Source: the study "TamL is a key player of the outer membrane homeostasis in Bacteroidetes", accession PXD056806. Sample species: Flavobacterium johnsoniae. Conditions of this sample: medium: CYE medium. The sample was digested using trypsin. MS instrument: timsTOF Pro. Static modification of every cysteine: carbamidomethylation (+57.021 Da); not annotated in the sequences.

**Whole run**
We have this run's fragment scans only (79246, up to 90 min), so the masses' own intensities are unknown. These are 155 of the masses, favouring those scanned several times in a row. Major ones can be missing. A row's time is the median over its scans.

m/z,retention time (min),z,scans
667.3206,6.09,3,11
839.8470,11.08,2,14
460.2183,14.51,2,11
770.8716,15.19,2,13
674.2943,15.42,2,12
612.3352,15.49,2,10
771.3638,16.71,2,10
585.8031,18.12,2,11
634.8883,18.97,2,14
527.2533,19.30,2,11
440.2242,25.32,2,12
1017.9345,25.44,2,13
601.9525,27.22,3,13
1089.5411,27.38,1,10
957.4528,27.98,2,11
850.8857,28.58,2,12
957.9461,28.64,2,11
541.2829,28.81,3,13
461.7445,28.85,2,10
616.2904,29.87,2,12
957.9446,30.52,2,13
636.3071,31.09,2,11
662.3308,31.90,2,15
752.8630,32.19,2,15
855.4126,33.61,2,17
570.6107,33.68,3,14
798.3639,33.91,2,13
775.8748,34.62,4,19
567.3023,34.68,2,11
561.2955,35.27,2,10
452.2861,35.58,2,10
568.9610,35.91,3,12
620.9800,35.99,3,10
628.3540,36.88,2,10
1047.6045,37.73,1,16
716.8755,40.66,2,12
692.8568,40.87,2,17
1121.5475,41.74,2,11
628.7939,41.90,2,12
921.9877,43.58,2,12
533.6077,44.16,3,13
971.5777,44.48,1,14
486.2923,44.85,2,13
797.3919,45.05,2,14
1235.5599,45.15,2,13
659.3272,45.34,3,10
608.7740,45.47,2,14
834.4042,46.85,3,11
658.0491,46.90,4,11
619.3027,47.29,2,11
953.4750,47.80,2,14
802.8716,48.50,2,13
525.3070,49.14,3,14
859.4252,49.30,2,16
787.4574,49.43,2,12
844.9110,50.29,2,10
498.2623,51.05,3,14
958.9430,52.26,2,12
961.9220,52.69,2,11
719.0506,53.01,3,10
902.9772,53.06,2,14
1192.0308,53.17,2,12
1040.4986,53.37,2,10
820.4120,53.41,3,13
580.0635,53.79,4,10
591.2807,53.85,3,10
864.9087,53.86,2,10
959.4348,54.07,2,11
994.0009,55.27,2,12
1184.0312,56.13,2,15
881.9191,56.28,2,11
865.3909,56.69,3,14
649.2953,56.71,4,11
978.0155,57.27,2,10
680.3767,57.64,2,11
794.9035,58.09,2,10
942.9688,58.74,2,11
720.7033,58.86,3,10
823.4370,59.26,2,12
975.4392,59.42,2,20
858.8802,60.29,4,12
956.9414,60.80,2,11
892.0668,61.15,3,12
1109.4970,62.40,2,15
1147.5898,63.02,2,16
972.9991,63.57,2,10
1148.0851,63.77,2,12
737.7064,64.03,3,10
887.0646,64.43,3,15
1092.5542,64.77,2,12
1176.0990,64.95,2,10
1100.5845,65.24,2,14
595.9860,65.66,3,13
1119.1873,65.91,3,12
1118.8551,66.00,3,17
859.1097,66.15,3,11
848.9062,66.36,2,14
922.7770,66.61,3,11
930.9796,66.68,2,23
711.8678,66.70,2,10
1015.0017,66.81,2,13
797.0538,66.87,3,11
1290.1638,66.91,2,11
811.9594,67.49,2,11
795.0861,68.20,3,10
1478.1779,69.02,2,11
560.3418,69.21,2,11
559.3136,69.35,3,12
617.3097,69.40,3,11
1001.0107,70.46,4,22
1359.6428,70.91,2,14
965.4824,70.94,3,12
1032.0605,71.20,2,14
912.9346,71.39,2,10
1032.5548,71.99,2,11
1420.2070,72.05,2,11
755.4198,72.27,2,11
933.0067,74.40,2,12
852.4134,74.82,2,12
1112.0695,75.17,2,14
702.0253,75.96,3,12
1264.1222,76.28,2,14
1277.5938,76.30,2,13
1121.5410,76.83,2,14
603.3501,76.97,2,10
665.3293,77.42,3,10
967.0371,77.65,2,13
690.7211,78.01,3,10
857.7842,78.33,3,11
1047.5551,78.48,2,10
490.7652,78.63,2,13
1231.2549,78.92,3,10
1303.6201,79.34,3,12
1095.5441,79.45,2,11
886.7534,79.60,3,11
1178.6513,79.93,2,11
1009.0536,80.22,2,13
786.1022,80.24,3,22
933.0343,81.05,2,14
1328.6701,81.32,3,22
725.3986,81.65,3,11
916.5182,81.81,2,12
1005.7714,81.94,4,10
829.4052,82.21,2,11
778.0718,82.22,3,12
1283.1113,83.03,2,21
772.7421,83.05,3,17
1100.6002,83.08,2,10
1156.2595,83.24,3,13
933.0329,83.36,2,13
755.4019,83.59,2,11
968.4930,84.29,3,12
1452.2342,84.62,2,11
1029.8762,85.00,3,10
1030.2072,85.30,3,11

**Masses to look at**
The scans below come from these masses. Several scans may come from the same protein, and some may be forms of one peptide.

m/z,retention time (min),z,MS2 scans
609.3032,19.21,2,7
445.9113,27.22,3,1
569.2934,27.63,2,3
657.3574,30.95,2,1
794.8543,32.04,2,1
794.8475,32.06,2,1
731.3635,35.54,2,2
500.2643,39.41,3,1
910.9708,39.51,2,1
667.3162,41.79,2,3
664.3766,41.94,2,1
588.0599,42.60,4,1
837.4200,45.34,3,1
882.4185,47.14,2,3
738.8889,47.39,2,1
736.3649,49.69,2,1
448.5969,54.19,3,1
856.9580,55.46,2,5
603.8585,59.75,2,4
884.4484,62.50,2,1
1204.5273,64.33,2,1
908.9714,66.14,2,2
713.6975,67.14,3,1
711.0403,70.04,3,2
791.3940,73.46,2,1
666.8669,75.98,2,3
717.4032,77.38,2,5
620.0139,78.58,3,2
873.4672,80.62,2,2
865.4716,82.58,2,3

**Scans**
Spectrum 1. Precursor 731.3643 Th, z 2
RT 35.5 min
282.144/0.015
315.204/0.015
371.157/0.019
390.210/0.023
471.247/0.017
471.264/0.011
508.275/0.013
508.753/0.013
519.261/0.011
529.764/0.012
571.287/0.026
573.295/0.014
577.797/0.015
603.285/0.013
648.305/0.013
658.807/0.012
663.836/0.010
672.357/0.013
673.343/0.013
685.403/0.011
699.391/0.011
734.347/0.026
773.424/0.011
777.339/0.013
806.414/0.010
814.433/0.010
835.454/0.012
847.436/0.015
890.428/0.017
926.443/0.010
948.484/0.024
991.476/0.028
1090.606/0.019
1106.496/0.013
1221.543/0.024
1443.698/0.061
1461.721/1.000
Top hit: KINDTIEEEGWK, fairly high
From: DUF3078 domain-containing protein (SAMN05444388_101769, A0A1M5HAW1)
Peaks accounted for: p = 1461.721, y8 = 991.476, y3 = 390.210, y7 = 890.428, y9 = 1106.496, y5 = 648.305, y6 = 777.339, y11-NH3++ = 658.807, b4 = 471.264, y4 = 519.261, b7 = 814.433, b8-NH3 = 926.443

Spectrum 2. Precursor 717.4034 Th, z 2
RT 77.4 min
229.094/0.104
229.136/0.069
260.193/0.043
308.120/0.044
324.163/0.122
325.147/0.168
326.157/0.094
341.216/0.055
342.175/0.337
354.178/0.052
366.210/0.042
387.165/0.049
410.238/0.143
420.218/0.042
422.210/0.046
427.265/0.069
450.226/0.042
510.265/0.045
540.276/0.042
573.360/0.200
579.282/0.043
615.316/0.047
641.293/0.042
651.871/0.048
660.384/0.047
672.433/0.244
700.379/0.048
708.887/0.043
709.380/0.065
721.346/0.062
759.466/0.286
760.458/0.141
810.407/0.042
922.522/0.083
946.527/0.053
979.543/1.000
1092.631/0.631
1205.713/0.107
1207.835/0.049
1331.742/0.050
Top hit: NNLLGYSVAEILK, high
From: Arginine--tRNA ligase (argS, A5FND6)
Peaks accounted for: y9 = 979.543, y10 = 1092.631, b3 = 342.175, y7 = 759.466, y6 = 672.433, y5 = 573.360, b3-NH3 = 325.147, b3-H2O = 324.163, y11 = 1205.713, b2 = 229.094, y8 = 922.522, int NLL = 341.216, y12-NH3++ = 651.871, y12++ = 660.384, y2 = 260.193, p-NH3++ = 708.887

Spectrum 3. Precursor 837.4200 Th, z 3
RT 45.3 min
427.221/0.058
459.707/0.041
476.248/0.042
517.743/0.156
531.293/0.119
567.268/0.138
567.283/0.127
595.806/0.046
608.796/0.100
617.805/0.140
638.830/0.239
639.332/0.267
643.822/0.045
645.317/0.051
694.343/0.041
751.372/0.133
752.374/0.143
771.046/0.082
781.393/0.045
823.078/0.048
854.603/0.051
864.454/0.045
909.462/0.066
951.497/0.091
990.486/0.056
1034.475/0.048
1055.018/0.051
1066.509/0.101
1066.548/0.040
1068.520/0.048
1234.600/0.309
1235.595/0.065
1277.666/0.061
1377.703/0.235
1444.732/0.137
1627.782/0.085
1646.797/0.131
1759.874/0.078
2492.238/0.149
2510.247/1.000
Top hit: VTPHHGGQGYVTPIDSIGYQAANK, fairly high
From: Acetylornithine deacetylase/Succinyl-diaminopimelate desuccinylase (SAMN05444388_101585, A0A1M5GVP2)
Peaks accounted for: p = 2510.247, b12 = 1234.600, y12++ 13C = 639.332, y12++ = 638.830, y13 = 1377.703, b10++ = 517.743, b12++ = 617.805, b14 = 1444.732, y7 = 751.372, b16 = 1646.797, b11++ = 567.283, y5 = 531.293, y10 = 1066.509, b12-H2O++ = 608.796, y9 = 951.497, b17 = 1759.874, b12 13C = 1235.595, int TPID = 427.221, b19++ = 990.486, b10 = 1034.475, y8 = 864.454, y9++ = 476.248, y6 = 694.343

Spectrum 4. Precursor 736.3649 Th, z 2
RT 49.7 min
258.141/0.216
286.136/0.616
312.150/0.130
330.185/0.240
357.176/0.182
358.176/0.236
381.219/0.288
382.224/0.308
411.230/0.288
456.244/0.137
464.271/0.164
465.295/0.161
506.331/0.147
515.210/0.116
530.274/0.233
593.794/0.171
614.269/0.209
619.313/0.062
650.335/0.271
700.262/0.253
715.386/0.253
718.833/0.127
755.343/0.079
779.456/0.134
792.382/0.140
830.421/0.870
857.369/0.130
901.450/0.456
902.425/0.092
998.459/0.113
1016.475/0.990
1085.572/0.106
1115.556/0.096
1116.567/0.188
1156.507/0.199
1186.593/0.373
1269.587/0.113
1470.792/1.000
Top hit: unassigned

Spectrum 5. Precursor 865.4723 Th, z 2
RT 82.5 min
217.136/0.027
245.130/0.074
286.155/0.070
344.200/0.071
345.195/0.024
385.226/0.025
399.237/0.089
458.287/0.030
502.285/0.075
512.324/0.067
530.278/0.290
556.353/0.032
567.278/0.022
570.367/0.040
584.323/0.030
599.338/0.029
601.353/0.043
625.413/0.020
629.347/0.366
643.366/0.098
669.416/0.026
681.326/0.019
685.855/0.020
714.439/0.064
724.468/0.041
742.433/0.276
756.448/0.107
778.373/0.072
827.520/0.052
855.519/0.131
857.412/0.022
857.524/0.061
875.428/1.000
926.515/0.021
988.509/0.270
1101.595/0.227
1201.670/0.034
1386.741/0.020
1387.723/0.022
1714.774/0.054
Top hit: MLVWVILPPNFDASK, high
From: Peptidase S9, prolyl oligopeptidase active site domain protein (Fjoh_0636, A5FM97)
Peaks accounted for: y8 = 875.428, b5 = 629.347, b4 = 530.278, b6 = 742.433, y9 = 988.509, y10 = 1101.595, b7 = 855.519, int LVW = 399.237, a4 = 502.285, b2 = 245.130, y7 = 778.373, b3 = 344.200, int VW = 286.155, int WVIL = 512.324, a6 = 714.439, a7 = 827.520, a5 = 601.353, a2 = 217.136, int VWV = 385.226, y5 = 567.278, y8-H2O = 857.412, y12 = 1386.741, y6 = 681.326

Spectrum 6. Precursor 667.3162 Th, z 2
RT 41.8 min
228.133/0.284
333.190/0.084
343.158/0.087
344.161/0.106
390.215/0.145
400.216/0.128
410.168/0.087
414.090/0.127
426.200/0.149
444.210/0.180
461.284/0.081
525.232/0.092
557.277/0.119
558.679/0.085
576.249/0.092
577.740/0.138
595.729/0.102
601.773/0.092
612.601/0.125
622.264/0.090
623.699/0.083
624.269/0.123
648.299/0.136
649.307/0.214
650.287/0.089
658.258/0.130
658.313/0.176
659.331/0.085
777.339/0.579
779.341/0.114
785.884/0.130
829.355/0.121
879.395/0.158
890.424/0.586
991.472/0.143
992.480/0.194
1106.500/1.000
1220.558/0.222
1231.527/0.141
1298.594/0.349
Against scan 1, this peptide measures about 128.10 Da lighter. Recurring here: that scan's y3, y5, y6, y7, y8 and y9.
Top hit: INDTIEEEGWK, high
From: DUF3078 domain-containing protein (SAMN05444388_101769, A0A1M5HAW1)
Peaks accounted for: y9 = 1106.500, y7 = 890.424, y6 = 777.339, b2 = 228.133, y10 = 1220.558, b4 = 444.210, p-H2O++ = 658.313, b4-H2O = 426.200, y3 = 390.215, y8 = 991.472, y5 = 648.299, y10-H2O++ = 601.773, b3 = 343.158, y2 = 333.190

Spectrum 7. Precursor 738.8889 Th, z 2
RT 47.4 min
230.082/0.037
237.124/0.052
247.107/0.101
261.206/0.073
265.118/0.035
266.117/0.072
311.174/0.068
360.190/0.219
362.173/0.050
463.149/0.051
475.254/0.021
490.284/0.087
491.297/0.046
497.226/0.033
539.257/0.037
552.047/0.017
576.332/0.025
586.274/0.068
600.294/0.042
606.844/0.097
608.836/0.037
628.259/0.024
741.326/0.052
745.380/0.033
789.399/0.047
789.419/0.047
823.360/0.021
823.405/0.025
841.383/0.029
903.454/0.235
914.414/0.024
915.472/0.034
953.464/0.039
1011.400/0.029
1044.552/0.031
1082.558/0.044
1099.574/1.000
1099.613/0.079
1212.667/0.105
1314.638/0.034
Top hit: YTIPVNGGNATEIK, high
From: Peptidase S9, prolyl oligopeptidase active site domain protein (Fjoh_0636, A5FM97)
Peaks accounted for: y11 = 1099.574, y9 = 903.454, b3-H2O = 360.190, y12 = 1212.667, b2-H2O = 247.107, y12++ = 606.844, y4 = 490.284, a2 = 237.124, y8 = 789.419, y11-NH3 = 1082.558, int PVNGGN = 539.257, b2 = 265.118, b7 = 745.380, b4 = 475.254

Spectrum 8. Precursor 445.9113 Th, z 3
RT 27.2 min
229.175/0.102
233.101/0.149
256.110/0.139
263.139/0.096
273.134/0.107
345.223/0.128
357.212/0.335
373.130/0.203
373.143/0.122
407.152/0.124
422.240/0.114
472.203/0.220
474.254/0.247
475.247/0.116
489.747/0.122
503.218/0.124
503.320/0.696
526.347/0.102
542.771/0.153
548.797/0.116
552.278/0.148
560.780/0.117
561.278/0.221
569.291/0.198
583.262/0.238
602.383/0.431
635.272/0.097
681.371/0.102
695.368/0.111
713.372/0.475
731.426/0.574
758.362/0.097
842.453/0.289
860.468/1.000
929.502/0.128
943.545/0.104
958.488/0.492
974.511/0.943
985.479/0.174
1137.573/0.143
Top hit: VVYNEEVKIDK, high
From: Peptidase S9, prolyl oligopeptidase active site domain protein (Fjoh_0636, A5FM97)
Peaks accounted for: y7 = 860.468, y8 = 974.511, y4 = 503.320, y6 = 731.426, y5 = 602.383, y3-H2O = 357.212, y7-H2O = 842.453, int NEEV = 472.203, y9++ = 569.291, y9 = 1137.573, int YNE = 407.152, y9-NH3++ = 560.780, int VY = 263.139

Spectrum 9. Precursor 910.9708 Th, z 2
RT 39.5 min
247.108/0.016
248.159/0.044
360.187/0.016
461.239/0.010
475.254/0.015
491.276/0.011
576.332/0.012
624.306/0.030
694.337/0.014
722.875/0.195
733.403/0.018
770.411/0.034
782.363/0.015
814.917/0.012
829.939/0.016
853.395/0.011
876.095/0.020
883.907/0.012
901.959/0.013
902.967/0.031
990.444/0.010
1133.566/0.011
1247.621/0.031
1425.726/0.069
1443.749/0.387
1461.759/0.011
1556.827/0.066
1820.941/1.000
Relative to scan 7, the neutral mass is about 344.16 Da heavier. Shared peaks include scan 7's b4. Moved by the same mass: scan 7's y8 to 1133.566 (y11 here), y9 to 1247.621 (y12 here), y11 to 1443.749 (y14 here), y12 to 1556.827 (y15 here).
Top hit: YTIPVNGGNATEIKDTK, high
From: Peptidase S9, prolyl oligopeptidase active site domain protein (Fjoh_0636, A5FM97)
Peaks accounted for: p = 1820.941, y14 = 1443.749, y14-H2O = 1425.726, y15 = 1556.827, y2 = 248.159, y15-NH3++ = 770.411, y12 = 1247.621, y12++ = 624.306, y6 = 733.403, b3-H2O = 360.187, b2-H2O = 247.108, b4 = 475.254, p-H2O++ = 901.959, y11 = 1133.566, y4 = 491.276

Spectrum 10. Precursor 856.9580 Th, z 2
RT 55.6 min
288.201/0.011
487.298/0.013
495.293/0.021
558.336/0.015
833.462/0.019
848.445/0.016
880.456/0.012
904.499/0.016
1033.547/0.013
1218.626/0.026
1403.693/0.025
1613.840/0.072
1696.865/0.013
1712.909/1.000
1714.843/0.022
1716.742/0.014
Top hit: VPIGQGQEAFQAAQLR, high
From: Peptidase S9, prolyl oligopeptidase active site domain protein (Fjoh_0636, A5FM97)
Peaks accounted for: p = 1712.909, y15 = 1613.840, y11 = 1218.626, y13 = 1403.693, b5 = 495.293, y7 = 833.462, p-NH3++ = 848.445, y8 = 904.499, y5 = 558.336, y9 = 1033.547, y4 = 487.298, b9 = 880.456, y2 = 288.201

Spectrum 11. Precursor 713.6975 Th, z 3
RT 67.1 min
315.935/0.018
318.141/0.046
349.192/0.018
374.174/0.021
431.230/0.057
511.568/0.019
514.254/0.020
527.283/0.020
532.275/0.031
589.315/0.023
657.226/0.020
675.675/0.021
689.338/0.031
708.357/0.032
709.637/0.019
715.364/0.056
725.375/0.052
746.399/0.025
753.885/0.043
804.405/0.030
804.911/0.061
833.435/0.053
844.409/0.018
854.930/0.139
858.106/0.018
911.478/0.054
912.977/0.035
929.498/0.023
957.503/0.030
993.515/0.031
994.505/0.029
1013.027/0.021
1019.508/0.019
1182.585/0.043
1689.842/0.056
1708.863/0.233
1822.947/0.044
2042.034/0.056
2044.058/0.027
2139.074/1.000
Top hit: PGYLTTGPGIYWSKDENLK, high
From: DUF3078 domain-containing protein (SAMN05444388_101769, A0A1M5HAW1)
Peaks accounted for: p = 2139.074, y15 = 1708.863, y15++ = 854.930, b4 = 431.230, y18 = 2042.034, y16++ = 911.478, y7 = 833.435, y12++ = 725.375, b3 = 318.141, y9 = 1182.585, y13++ = 753.885, b5 = 532.275, b10 = 957.503, y14++ = 804.405, y6 = 746.399, y8 = 1019.508, b9 = 844.409

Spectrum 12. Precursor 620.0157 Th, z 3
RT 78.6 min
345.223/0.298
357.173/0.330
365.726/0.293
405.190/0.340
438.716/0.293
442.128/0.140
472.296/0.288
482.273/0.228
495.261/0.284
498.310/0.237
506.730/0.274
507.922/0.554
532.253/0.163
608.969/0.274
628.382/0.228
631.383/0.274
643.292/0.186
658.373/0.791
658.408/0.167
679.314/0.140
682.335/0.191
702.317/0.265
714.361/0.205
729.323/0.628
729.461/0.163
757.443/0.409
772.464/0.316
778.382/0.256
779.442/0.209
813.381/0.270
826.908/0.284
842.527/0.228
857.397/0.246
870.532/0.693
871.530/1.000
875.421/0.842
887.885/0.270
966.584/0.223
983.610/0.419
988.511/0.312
Against scan 5, this peptide measures about 128.10 Da heavier. Recurring here: scan 5's y7, y8 and y9. Moved by the same mass: that scan's b3 to 472.296 (b4 here), b4 to 658.373 (b5 here), b5 to 757.443 (b6 here), b6 to 870.532 (b7 here), b7 to 983.610 (b8 here).
Top hit: KMLVWVILPPNFDASK, fairly high
From: Peptidase S9, prolyl oligopeptidase active site domain protein (Fjoh_0636, A5FM97)
Peaks accounted for: y8 = 875.421, b5 = 658.373, b7 = 870.532, b8 = 983.610, b6 = 757.443, y9 = 988.511, b4 = 472.296, y7 = 778.382, int LVWV = 498.310, b8-NH3 = 966.584

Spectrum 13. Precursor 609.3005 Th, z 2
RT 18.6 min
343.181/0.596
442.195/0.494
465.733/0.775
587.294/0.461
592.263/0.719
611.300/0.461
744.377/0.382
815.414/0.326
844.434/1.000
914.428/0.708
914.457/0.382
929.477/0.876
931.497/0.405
Top hit: CIAELPETER, fairly high
From: RNA polymerase sigma factor (BKM63_04170, A0A1J7BXQ1)
Peaks accounted for: b8 = 914.428, b5 = 587.294, y6 = 744.377

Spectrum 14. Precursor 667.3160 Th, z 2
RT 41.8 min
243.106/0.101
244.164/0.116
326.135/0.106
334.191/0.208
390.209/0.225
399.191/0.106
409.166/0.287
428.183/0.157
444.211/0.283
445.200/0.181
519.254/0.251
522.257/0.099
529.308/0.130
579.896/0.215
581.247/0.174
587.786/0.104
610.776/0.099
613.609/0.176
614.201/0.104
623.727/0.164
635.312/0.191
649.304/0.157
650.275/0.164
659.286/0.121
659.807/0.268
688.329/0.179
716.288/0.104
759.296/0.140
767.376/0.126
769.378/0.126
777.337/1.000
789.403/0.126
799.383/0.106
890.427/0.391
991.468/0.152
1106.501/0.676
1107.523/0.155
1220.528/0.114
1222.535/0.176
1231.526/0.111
Same precursor as scan 6 and at about the same time. The peaks in common include that scan's b4, y3, y6, y7, y8 and y9.
Top hit: INDTIEEEGWK, high
From: DUF3078 domain-containing protein (SAMN05444388_101769, A0A1M5HAW1)
Peaks accounted for: y6 = 777.337, y9 = 1106.501, y7 = 890.427, b4 = 444.211, y4 = 519.254, y3 = 390.209, y8 = 991.468, y10 = 1220.528, b3-NH3 = 326.135, y10++ = 610.776

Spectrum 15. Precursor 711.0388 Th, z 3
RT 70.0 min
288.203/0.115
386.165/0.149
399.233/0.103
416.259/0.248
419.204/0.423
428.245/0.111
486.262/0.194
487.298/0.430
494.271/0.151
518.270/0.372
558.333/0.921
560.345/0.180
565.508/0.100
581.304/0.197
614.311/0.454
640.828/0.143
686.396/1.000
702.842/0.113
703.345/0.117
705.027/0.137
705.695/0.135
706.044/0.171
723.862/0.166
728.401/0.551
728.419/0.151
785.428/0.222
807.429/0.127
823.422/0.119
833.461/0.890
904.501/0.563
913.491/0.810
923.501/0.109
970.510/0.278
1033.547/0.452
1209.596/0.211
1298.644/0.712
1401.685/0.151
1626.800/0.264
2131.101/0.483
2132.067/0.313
Compared with scan 10, this peptide measures about 418.19 Da heavier. The peaks in common include that scan's y2, y4, y5, y7, y8 and y9. Shifted by that mass: that scan's b5 to 913.491 (b8 here), b9 to 1298.644 (b12 here).
Top hit: DFRVPIGQGQEAFQAAQLR, high
From: Peptidase S9, prolyl oligopeptidase active site domain protein (Fjoh_0636, A5FM97)
Peaks accounted for: y6 = 686.396, y5 = 558.333, y7 = 833.461, b8 = 913.491, b12 = 1298.644, y8 = 904.501, b6 = 728.401, p = 2131.101, b11++ = 614.311, y9 = 1033.547, y4 = 487.298, b3 = 419.204, b4 = 518.270, b9 = 970.510, b15-H2O = 1626.800, y3 = 416.259, b7 = 785.428, b11-H2O = 1209.596, y10++ = 581.304, int GQEA = 386.165, b12-H2O++ = 640.828, p-H2O+++ = 705.027, y15++ = 807.429, y2 = 288.203, y3-NH3 = 399.233

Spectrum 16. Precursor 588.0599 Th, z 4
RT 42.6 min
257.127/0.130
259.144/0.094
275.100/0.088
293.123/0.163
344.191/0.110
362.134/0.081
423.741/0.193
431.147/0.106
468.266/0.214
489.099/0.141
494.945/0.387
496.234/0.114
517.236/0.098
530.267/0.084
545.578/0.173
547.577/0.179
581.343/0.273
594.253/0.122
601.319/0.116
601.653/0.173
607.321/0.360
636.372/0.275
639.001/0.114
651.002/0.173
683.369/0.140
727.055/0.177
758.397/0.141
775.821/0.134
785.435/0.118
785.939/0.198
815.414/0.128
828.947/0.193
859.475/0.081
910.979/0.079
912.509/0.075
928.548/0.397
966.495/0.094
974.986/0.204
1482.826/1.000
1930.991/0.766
Top hit: AVMVEYSSPNTNKPLHLGHVR, high
From: Arginine--tRNA ligase (argS, A5FND6)
Peaks accounted for: y13 = 1482.826, y17-H2O = 1930.991, y8 = 928.548, y13+++ = 494.945, y16+++ = 607.321, y11++ = 636.372, y5 = 581.343, y4 = 468.266, y17++ = 974.986, y14++ 13C = 785.939, y15++ = 828.947, y19+++ = 727.055, y18+++ = 683.369, y14++ = 785.435, int TNK = 344.191, y17-NH3++ = 966.495, b5 = 530.267

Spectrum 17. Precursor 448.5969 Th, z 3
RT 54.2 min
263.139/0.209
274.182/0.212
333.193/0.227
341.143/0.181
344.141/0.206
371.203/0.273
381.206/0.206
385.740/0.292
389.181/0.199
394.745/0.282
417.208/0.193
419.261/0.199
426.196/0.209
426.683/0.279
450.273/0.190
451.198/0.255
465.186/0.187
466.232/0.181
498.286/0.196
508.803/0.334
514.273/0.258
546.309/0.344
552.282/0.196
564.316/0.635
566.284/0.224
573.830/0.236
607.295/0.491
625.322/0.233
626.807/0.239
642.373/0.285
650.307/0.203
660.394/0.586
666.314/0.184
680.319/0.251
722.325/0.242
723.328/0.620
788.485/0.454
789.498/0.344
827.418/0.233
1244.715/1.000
Top hit: VVEDIKTELGLK, fairly high
From: ATP-dependent DNA helicase RecQ (SAMN05444388_103119, A0A1M5KKP0)
Peaks accounted for: y11 = 1244.715, y10-H2O++ = 564.316, y6 = 660.394, y7 = 788.485, y9++ = 508.803, y7-H2O++ = 385.740, y6-H2O = 642.373, y7++ = 394.745

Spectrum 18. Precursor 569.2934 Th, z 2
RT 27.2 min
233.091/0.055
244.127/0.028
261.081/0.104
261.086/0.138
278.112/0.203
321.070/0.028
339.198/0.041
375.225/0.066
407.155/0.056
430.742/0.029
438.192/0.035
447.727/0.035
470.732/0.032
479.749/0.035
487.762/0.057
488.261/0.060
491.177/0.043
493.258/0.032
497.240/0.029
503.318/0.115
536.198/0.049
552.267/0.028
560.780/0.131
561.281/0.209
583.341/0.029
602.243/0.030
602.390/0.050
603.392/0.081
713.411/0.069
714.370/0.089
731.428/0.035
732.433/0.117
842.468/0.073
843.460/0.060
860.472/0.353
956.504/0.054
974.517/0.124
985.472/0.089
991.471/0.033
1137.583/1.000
Relative to scan 8, this peptide measures about 198.14 Da lighter. Recurring here: scan 8's y4, y5, y6, y7 and y8.
Top hit: YNEEVKIDK, high
From: Peptidase S9, prolyl oligopeptidase active site domain protein (Fjoh_0636, A5FM97)
Peaks accounted for: p = 1137.583, y7 = 860.472, b2 = 278.112, b2-NH3 = 261.086, p-NH3++ = 560.780, y8 = 974.517, y4 = 503.318, y7-H2O = 842.468, y6-H2O = 713.411, y3 = 375.225, y8++ 13C = 488.261, y8++ = 487.762, b3 = 407.155, y8-H2O = 956.504, y5 = 602.390, b4 = 536.198, y6 = 731.428, b8 = 991.471, y7++ = 430.742, y2-H2O = 244.127

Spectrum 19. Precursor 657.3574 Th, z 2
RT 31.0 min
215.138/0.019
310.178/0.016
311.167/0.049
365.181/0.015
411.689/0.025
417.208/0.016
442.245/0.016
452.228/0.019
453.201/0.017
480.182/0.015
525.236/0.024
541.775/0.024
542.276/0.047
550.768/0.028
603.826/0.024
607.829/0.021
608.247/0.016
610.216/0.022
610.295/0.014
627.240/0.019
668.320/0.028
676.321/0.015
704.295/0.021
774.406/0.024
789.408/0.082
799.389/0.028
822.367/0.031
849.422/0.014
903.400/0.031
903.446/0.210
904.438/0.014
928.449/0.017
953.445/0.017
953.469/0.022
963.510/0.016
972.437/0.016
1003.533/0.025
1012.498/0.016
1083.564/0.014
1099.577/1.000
Top hit: TIPVNGGNATEIK, low
From: Peptidase S9, prolyl oligopeptidase active site domain protein (Fjoh_0636, A5FM97), if the peptide is right
Peaks accounted for: y11 = 1099.577, y9 = 903.446, y8 = 789.408, int PVN = 311.167, y11-NH3++ = 541.775, b2 = 215.138, y9++ = 452.228

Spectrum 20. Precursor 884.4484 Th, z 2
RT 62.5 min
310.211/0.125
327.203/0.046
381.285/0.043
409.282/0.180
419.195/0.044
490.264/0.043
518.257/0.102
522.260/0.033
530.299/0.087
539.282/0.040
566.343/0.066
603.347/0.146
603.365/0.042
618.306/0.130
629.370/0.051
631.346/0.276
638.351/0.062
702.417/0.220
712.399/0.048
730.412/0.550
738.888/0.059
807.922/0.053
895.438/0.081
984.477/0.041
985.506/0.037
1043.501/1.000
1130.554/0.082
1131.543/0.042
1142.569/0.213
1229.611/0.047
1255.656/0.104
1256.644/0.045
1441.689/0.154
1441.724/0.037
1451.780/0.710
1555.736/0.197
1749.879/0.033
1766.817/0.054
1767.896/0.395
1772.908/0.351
Top hit: none found

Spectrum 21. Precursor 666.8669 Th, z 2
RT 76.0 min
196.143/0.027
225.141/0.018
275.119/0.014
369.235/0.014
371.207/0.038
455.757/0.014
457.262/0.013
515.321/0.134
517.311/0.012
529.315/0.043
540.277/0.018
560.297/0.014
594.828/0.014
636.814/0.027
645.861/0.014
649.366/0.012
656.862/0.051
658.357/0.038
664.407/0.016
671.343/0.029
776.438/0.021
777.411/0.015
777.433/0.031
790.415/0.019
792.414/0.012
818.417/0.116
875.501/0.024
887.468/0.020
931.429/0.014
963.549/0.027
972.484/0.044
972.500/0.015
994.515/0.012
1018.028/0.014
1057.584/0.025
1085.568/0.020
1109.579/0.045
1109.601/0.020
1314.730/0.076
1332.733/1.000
Top hit: QLFS(-18.01)VNFPGLTK, very low
From: Peptidase S9, prolyl oligopeptidase active site domain protein (Fjoh_0636, A5FM97), if the peptide is right
Peaks accounted for: p = 1332.733, y5 = 515.321, b7 = 818.417, b3-H2O = 371.207, p-NH3++ = 658.357, b6 = 671.343, a10 = 1057.584, y8 = 875.501, y7 = 776.438, b10 = 1085.568, b5-NH3 = 540.277, b9 = 972.500

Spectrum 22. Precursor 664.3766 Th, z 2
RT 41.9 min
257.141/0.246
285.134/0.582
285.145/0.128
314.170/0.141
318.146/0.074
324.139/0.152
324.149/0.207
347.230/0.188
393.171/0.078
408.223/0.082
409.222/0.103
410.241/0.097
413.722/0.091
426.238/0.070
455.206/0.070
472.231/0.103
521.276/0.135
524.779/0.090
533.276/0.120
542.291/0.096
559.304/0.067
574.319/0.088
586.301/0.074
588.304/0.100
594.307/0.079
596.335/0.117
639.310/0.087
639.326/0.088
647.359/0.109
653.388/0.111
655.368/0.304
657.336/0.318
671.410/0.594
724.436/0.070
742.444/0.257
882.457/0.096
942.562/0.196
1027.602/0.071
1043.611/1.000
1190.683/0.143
Top hit: HFTSIAPAGVTVK, high
From: Acetylornithine deacetylase/Succinyl-diaminopimelate desuccinylase (SAMN05444388_101585, A0A1M5GVP2)
Peaks accounted for: y11 = 1043.611, y7 = 671.410, b2 = 285.134, b6 = 657.336, p-H2O++ = 655.368, y8 = 742.444, a2 = 257.141, y10 = 942.562, y3 = 347.230, y12 = 1190.683, b9 = 882.457, b6-H2O = 639.326, b5 = 586.301, int PAGVT = 426.238, b4-H2O = 455.206, y8-H2O = 724.436

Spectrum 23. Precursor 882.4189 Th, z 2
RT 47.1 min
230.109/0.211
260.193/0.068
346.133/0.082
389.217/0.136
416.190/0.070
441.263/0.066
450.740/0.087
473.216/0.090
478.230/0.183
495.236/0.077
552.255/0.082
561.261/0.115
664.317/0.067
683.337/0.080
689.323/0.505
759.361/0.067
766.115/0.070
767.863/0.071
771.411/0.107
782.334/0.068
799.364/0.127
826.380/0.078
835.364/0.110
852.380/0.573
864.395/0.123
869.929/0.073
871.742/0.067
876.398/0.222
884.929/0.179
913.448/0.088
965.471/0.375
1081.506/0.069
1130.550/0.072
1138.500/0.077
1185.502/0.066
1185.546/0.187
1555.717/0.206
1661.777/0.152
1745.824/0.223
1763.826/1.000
Top hit: TQFTTGYIYGQDANGK, fairly high
From: DUF3078 domain-containing protein (SAMN05444388_101769, A0A1M5HAW1)
Peaks accounted for: p = 1763.826, y8 = 852.380, y7 = 689.323, y9 = 965.471, y11 = 1185.546, b4 = 478.230, y4 = 389.217, b7 = 799.364, b5-H2O = 561.261, y8-NH3 = 835.364, y14++ = 767.863, b7-NH3 = 782.334

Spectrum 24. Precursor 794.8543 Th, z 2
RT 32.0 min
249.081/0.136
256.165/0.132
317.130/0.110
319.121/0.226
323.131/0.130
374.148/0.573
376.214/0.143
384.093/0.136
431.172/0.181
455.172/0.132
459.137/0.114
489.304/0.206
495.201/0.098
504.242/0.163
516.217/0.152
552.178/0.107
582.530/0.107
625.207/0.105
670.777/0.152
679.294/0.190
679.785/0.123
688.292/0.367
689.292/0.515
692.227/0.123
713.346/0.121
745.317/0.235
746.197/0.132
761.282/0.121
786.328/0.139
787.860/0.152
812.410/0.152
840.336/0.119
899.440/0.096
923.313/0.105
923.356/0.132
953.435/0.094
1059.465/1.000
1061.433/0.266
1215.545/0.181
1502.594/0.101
Top hit: VNCGVCSYCITQK, high
From: ATP-dependent DNA helicase RecQ (SAMN05444388_103119, A0A1M5KKP0)
Peaks accounted for: y8 = 1059.465, b3 = 374.148, y11++ = 688.292, y12++ = 745.317, y4 = 489.304, y11-H2O++ = 679.294, b4 = 431.172, y10 = 1215.545, y6 = 812.410, y3 = 376.214, p-NH3++ = 786.328, b8-NH3 = 923.356, y11-NH3++ = 679.785, int CGV = 317.130, y7 = 899.440

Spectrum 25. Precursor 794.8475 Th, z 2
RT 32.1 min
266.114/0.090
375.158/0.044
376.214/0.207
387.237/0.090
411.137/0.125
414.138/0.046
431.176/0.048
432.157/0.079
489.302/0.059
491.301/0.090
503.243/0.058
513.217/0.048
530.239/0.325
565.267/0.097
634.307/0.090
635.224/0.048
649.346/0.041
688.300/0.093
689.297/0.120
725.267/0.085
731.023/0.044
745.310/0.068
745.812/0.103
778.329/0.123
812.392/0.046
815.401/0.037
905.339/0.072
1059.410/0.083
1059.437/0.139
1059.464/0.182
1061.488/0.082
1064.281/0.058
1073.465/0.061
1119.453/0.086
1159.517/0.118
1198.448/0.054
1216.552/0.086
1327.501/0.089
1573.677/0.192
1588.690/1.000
Same precursor as scan 24 and at about the same time. The peaks in common include scan 24's b4, y3, y4, y6, y8, y11++ and y12++.
Top hit: VNCGVCSYCITQK, high
From: ATP-dependent DNA helicase RecQ (SAMN05444388_103119, A0A1M5KKP0)
Peaks accounted for: p = 1588.690, b5 = 530.239, y3 = 376.214, y8 = 1059.464, y12++ 13C = 745.812, y11++ = 688.300, y12++ = 745.310, y4 = 489.302, b4 = 431.176, b5-NH3 = 513.217, b4-NH3 = 414.138, y6 = 812.392, y5 = 649.346

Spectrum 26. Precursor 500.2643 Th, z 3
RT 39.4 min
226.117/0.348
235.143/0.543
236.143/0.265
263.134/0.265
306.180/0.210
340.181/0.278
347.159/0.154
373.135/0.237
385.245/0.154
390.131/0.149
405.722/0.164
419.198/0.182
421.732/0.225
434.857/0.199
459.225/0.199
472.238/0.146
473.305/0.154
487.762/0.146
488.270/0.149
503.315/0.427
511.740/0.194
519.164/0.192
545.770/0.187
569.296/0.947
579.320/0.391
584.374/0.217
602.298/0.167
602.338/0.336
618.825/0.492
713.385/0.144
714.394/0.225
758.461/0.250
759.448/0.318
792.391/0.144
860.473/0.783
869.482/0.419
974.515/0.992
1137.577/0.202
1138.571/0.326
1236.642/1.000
Relative to scan 8, this peptide measures about 163.06 Da heavier. Shared peaks include scan 8's y4, y7, y8, y9 and y9++.
Top hit: YVVYNEEVKIDK, fairly high
From: Peptidase S9, prolyl oligopeptidase active site domain protein (Fjoh_0636, A5FM97)
Peaks accounted for: y10 = 1236.642, y8 = 974.515, y9++ = 569.296, y7 = 860.473, a2 = 235.143, y10++ = 618.825, y4 = 503.315, b2 = 263.134, int NEE = 373.135, y7-H2O++ = 421.732, y6-NH3 = 714.394, y5-H2O = 584.374, y9 = 1137.577, y8++ = 487.762

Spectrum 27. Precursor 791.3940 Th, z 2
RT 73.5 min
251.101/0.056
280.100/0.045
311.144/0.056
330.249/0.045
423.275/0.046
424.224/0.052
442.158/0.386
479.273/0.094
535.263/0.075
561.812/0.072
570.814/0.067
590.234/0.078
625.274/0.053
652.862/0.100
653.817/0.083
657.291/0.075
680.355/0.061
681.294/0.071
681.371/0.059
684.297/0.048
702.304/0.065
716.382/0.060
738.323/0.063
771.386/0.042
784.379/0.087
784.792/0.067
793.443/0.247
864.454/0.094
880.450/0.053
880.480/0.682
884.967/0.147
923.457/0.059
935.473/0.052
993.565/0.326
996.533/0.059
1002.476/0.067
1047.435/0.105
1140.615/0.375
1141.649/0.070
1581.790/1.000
Top hit: DYYFISLEEFKK, fairly high
From: Guanylate kinase (gmk, A0A1M5RZX3)
Peaks accounted for: y7 = 880.480, b3 = 442.158, y9 = 1140.615, y8 = 993.565, y6 = 793.443, y9-H2O++ = 561.812, y9++ = 570.814, b5 = 702.304, y5 = 680.355, a2 = 251.101, b5-H2O = 684.297

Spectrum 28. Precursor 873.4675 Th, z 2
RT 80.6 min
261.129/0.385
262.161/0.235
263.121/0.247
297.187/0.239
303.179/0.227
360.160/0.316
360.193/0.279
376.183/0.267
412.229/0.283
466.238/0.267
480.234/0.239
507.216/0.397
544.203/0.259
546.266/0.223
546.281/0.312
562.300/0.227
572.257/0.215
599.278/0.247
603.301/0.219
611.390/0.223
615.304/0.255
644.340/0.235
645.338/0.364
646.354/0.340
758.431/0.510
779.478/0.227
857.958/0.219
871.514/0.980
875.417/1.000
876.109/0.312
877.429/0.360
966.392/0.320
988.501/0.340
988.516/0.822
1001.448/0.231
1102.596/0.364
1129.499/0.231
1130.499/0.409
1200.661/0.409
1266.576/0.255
Relative to scan 5, this peptide measures about 15.99 Da heavier. The peaks in common include scan 5's y8 and y9. Shifted by that mass: that scan's b2 to 261.129, b3 to 360.193, b4 to 546.281, b5 to 645.338, b6 to 758.431.
Top hit: M(+15.99)LVWVILPPNFDASK, fairly high
From: Peptidase S9, prolyl oligopeptidase active site domain protein (Fjoh_0636, A5FM97)
Peaks accounted for: y8 = 875.417, b7 = 871.514, y9 = 988.516, b6 = 758.431, y11 = 1200.661, b2 = 261.129, b5 = 645.338, b4 = 546.281, b3 = 360.193

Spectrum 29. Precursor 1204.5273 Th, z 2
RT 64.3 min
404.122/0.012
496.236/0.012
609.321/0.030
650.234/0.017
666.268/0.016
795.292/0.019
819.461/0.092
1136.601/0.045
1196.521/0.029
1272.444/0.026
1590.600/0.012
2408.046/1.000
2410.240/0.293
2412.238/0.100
Top hit: AGCDYVETCDTPGYPIIYGEK, fairly high
From: Acetylornithine deacetylase/Succinyl-diaminopimelate desuccinylase (SAMN05444388_101585, A0A1M5GVP2)
Peaks accounted for: p = 2408.046, y7 = 819.461, y10 = 1136.601, y5 = 609.321, b11 = 1272.444, b7 = 795.292, b6 = 666.268, y4 = 496.236, b4 = 404.122

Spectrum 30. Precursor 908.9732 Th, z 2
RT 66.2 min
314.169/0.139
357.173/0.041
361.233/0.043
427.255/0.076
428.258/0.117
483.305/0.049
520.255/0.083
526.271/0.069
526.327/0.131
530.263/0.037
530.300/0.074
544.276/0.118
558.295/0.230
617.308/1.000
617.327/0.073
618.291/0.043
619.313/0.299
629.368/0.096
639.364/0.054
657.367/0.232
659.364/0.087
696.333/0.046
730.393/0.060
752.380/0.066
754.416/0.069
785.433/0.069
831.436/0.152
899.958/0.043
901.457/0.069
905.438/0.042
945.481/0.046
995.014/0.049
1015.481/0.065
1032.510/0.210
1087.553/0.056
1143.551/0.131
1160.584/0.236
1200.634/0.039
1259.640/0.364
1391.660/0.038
Top hit: ALELMVQSNTLPCNVK, high
From: Acetylornithine deacetylase/Succinyl-diaminopimelate desuccinylase (SAMN05444388_101585, A0A1M5GVP2)
Peaks accounted for: y5 = 617.308, y11 = 1259.640, y10 = 1160.584, b6 = 657.367, b5 = 558.295, y9 = 1032.510, y7 = 831.436, b3 = 314.169, y10-NH3 = 1143.551, a6 = 629.368, y4 = 520.255, b4 = 427.255, a5 = 530.300, b7 = 785.433, y13++ = 752.380, y9-NH3 = 1015.481, y6 = 730.393, b10 = 1087.553, b6-H2O = 639.364, y8 = 945.481, p-H2O++ = 899.958, b11 = 1200.634

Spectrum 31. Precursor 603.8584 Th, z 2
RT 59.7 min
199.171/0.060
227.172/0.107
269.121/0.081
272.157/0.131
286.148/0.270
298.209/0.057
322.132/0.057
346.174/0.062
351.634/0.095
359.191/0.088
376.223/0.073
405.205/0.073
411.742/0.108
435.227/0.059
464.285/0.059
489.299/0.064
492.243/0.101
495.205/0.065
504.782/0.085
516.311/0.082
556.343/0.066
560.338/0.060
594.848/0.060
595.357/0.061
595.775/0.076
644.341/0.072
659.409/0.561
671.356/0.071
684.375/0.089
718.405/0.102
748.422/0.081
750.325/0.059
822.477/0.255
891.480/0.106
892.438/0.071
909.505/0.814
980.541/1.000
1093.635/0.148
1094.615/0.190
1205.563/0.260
Top hit: ILASYGLLQTK, high
From: DUF3078 domain-containing protein (SAMN05444388_101769, A0A1M5HAW1)
Peaks accounted for: y9 = 980.541, y8 = 909.505, y6 = 659.409, y7 = 822.477, y10 = 1093.635, y7++ = 411.742, b2 = 227.172, y8-H2O = 891.480, b7 = 718.405, y3-NH3 = 359.191, y3 = 376.223, y4 = 489.299, p-H2O++ = 594.848, int LASY = 435.227, b3 = 298.209

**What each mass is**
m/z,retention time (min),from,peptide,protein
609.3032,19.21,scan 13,CIAELPETER,RNA polymerase sigma factor (A0A1J7BXQ1)
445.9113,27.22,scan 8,VVYNEEVKIDK,"Peptidase S9, prolyl oligopeptidase active site domain protein (A5FM97)"
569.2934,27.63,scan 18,YNEEVKIDK,"Peptidase S9, prolyl oligopeptidase active site domain protein (A5FM97)"
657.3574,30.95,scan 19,TIPVNGGNATEIK (only a guess),"Peptidase S9, prolyl oligopeptidase active site domain protein (A5FM97), if the peptide is right"
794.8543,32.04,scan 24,VNCGVCSYCITQK,ATP-dependent DNA helicase RecQ (A0A1M5KKP0)
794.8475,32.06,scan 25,VNCGVCSYCITQK,ATP-dependent DNA helicase RecQ (A0A1M5KKP0)
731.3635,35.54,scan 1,KINDTIEEEGWK,DUF3078 domain-containing protein (A0A1M5HAW1)
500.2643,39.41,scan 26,YVVYNEEVKIDK,"Peptidase S9, prolyl oligopeptidase active site domain protein (A5FM97)"
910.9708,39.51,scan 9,YTIPVNGGNATEIKDTK,"Peptidase S9, prolyl oligopeptidase active site domain protein (A5FM97)"
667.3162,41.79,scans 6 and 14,INDTIEEEGWK,DUF3078 domain-containing protein (A0A1M5HAW1)
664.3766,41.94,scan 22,HFTSIAPAGVTVK,Acetylornithine deacetylase/Succinyl-diaminopimelate desuccinylase (A0A1M5GVP2)
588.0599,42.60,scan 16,AVMVEYSSPNTNKPLHLGHVR,argS
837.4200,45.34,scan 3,VTPHHGGQGYVTPIDSIGYQAANK,Acetylornithine deacetylase/Succinyl-diaminopimelate desuccinylase (A0A1M5GVP2)
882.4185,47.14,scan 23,TQFTTGYIYGQDANGK,DUF3078 domain-containing protein (A0A1M5HAW1)
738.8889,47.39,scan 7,YTIPVNGGNATEIK,"Peptidase S9, prolyl oligopeptidase active site domain protein (A5FM97)"
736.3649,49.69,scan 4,unknown,-
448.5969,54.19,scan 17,VVEDIKTELGLK,ATP-dependent DNA helicase RecQ (A0A1M5KKP0)
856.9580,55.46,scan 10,VPIGQGQEAFQAAQLR,"Peptidase S9, prolyl oligopeptidase active site domain protein (A5FM97)"
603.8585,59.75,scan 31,ILASYGLLQTK,DUF3078 domain-containing protein (A0A1M5HAW1)
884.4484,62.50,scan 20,unknown,-
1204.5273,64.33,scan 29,AGCDYVETCDTPGYPIIYGEK,Acetylornithine deacetylase/Succinyl-diaminopimelate desuccinylase (A0A1M5GVP2)
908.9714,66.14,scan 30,ALELMVQSNTLPCNVK,Acetylornithine deacetylase/Succinyl-diaminopimelate desuccinylase (A0A1M5GVP2)
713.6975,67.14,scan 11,PGYLTTGPGIYWSKDENLK,DUF3078 domain-containing protein (A0A1M5HAW1)
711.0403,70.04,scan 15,DFRVPIGQGQEAFQAAQLR,"Peptidase S9, prolyl oligopeptidase active site domain protein (A5FM97)"
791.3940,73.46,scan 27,DYYFISLEEFKK,gmk
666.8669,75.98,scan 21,QLFS(-18.01)VNFPGLTK (only a guess),"Peptidase S9, prolyl oligopeptidase active site domain protein (A5FM97), if the peptide is right"
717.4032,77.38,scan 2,NNLLGYSVAEILK,argS
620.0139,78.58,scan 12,KMLVWVILPPNFDASK,"Peptidase S9, prolyl oligopeptidase active site domain protein (A5FM97)"
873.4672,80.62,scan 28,M(+15.99)LVWVILPPNFDASK,"Peptidase S9, prolyl oligopeptidase active site domain protein (A5FM97)"
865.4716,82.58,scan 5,MLVWVILPPNFDASK,"Peptidase S9, prolyl oligopeptidase active site domain protein (A5FM97)"

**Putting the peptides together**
- Scans 1, 6, 11, 14, 23 and 31: 5 peptides of DUF3078 domain-containing protein (SAMN05444388_101769, A0A1M5HAW1). These scans cover residues 36-47, 95-105, 141-156 and 168-186 of its 316 residues.
- Scans 2 and 16: 2 peptides of Arginine--tRNA ligase (argS, A5FND6). These scans cover residues 115-148 of its 592 residues.
- Scans 3, 22, 29 and 30: 4 peptides of Acetylornithine deacetylase/Succinyl-diaminopimelate desuccinylase (SAMN05444388_101585, A0A1M5GVP2). These scans cover residues 52-72, 136-151 and 350-386 of its 462 residues.
- Scans 5, 7, 8, 9, 10, 12, 15, 18, 26 and 28: 9 peptides of Peptidase S9, prolyl oligopeptidase active site domain protein (Fjoh_0636, A5FM97). These scans cover residues 64-80, 94-105, 386-401 and 578-596 of its 633 residues. Scans 19 and 21 may belong here too.
- Scans 17, 24 and 25: 2 peptides of ATP-dependent DNA helicase RecQ (SAMN05444388_103119, A0A1M5KKP0). These scans cover residues 179-190 and 556-568 of its 631 residues.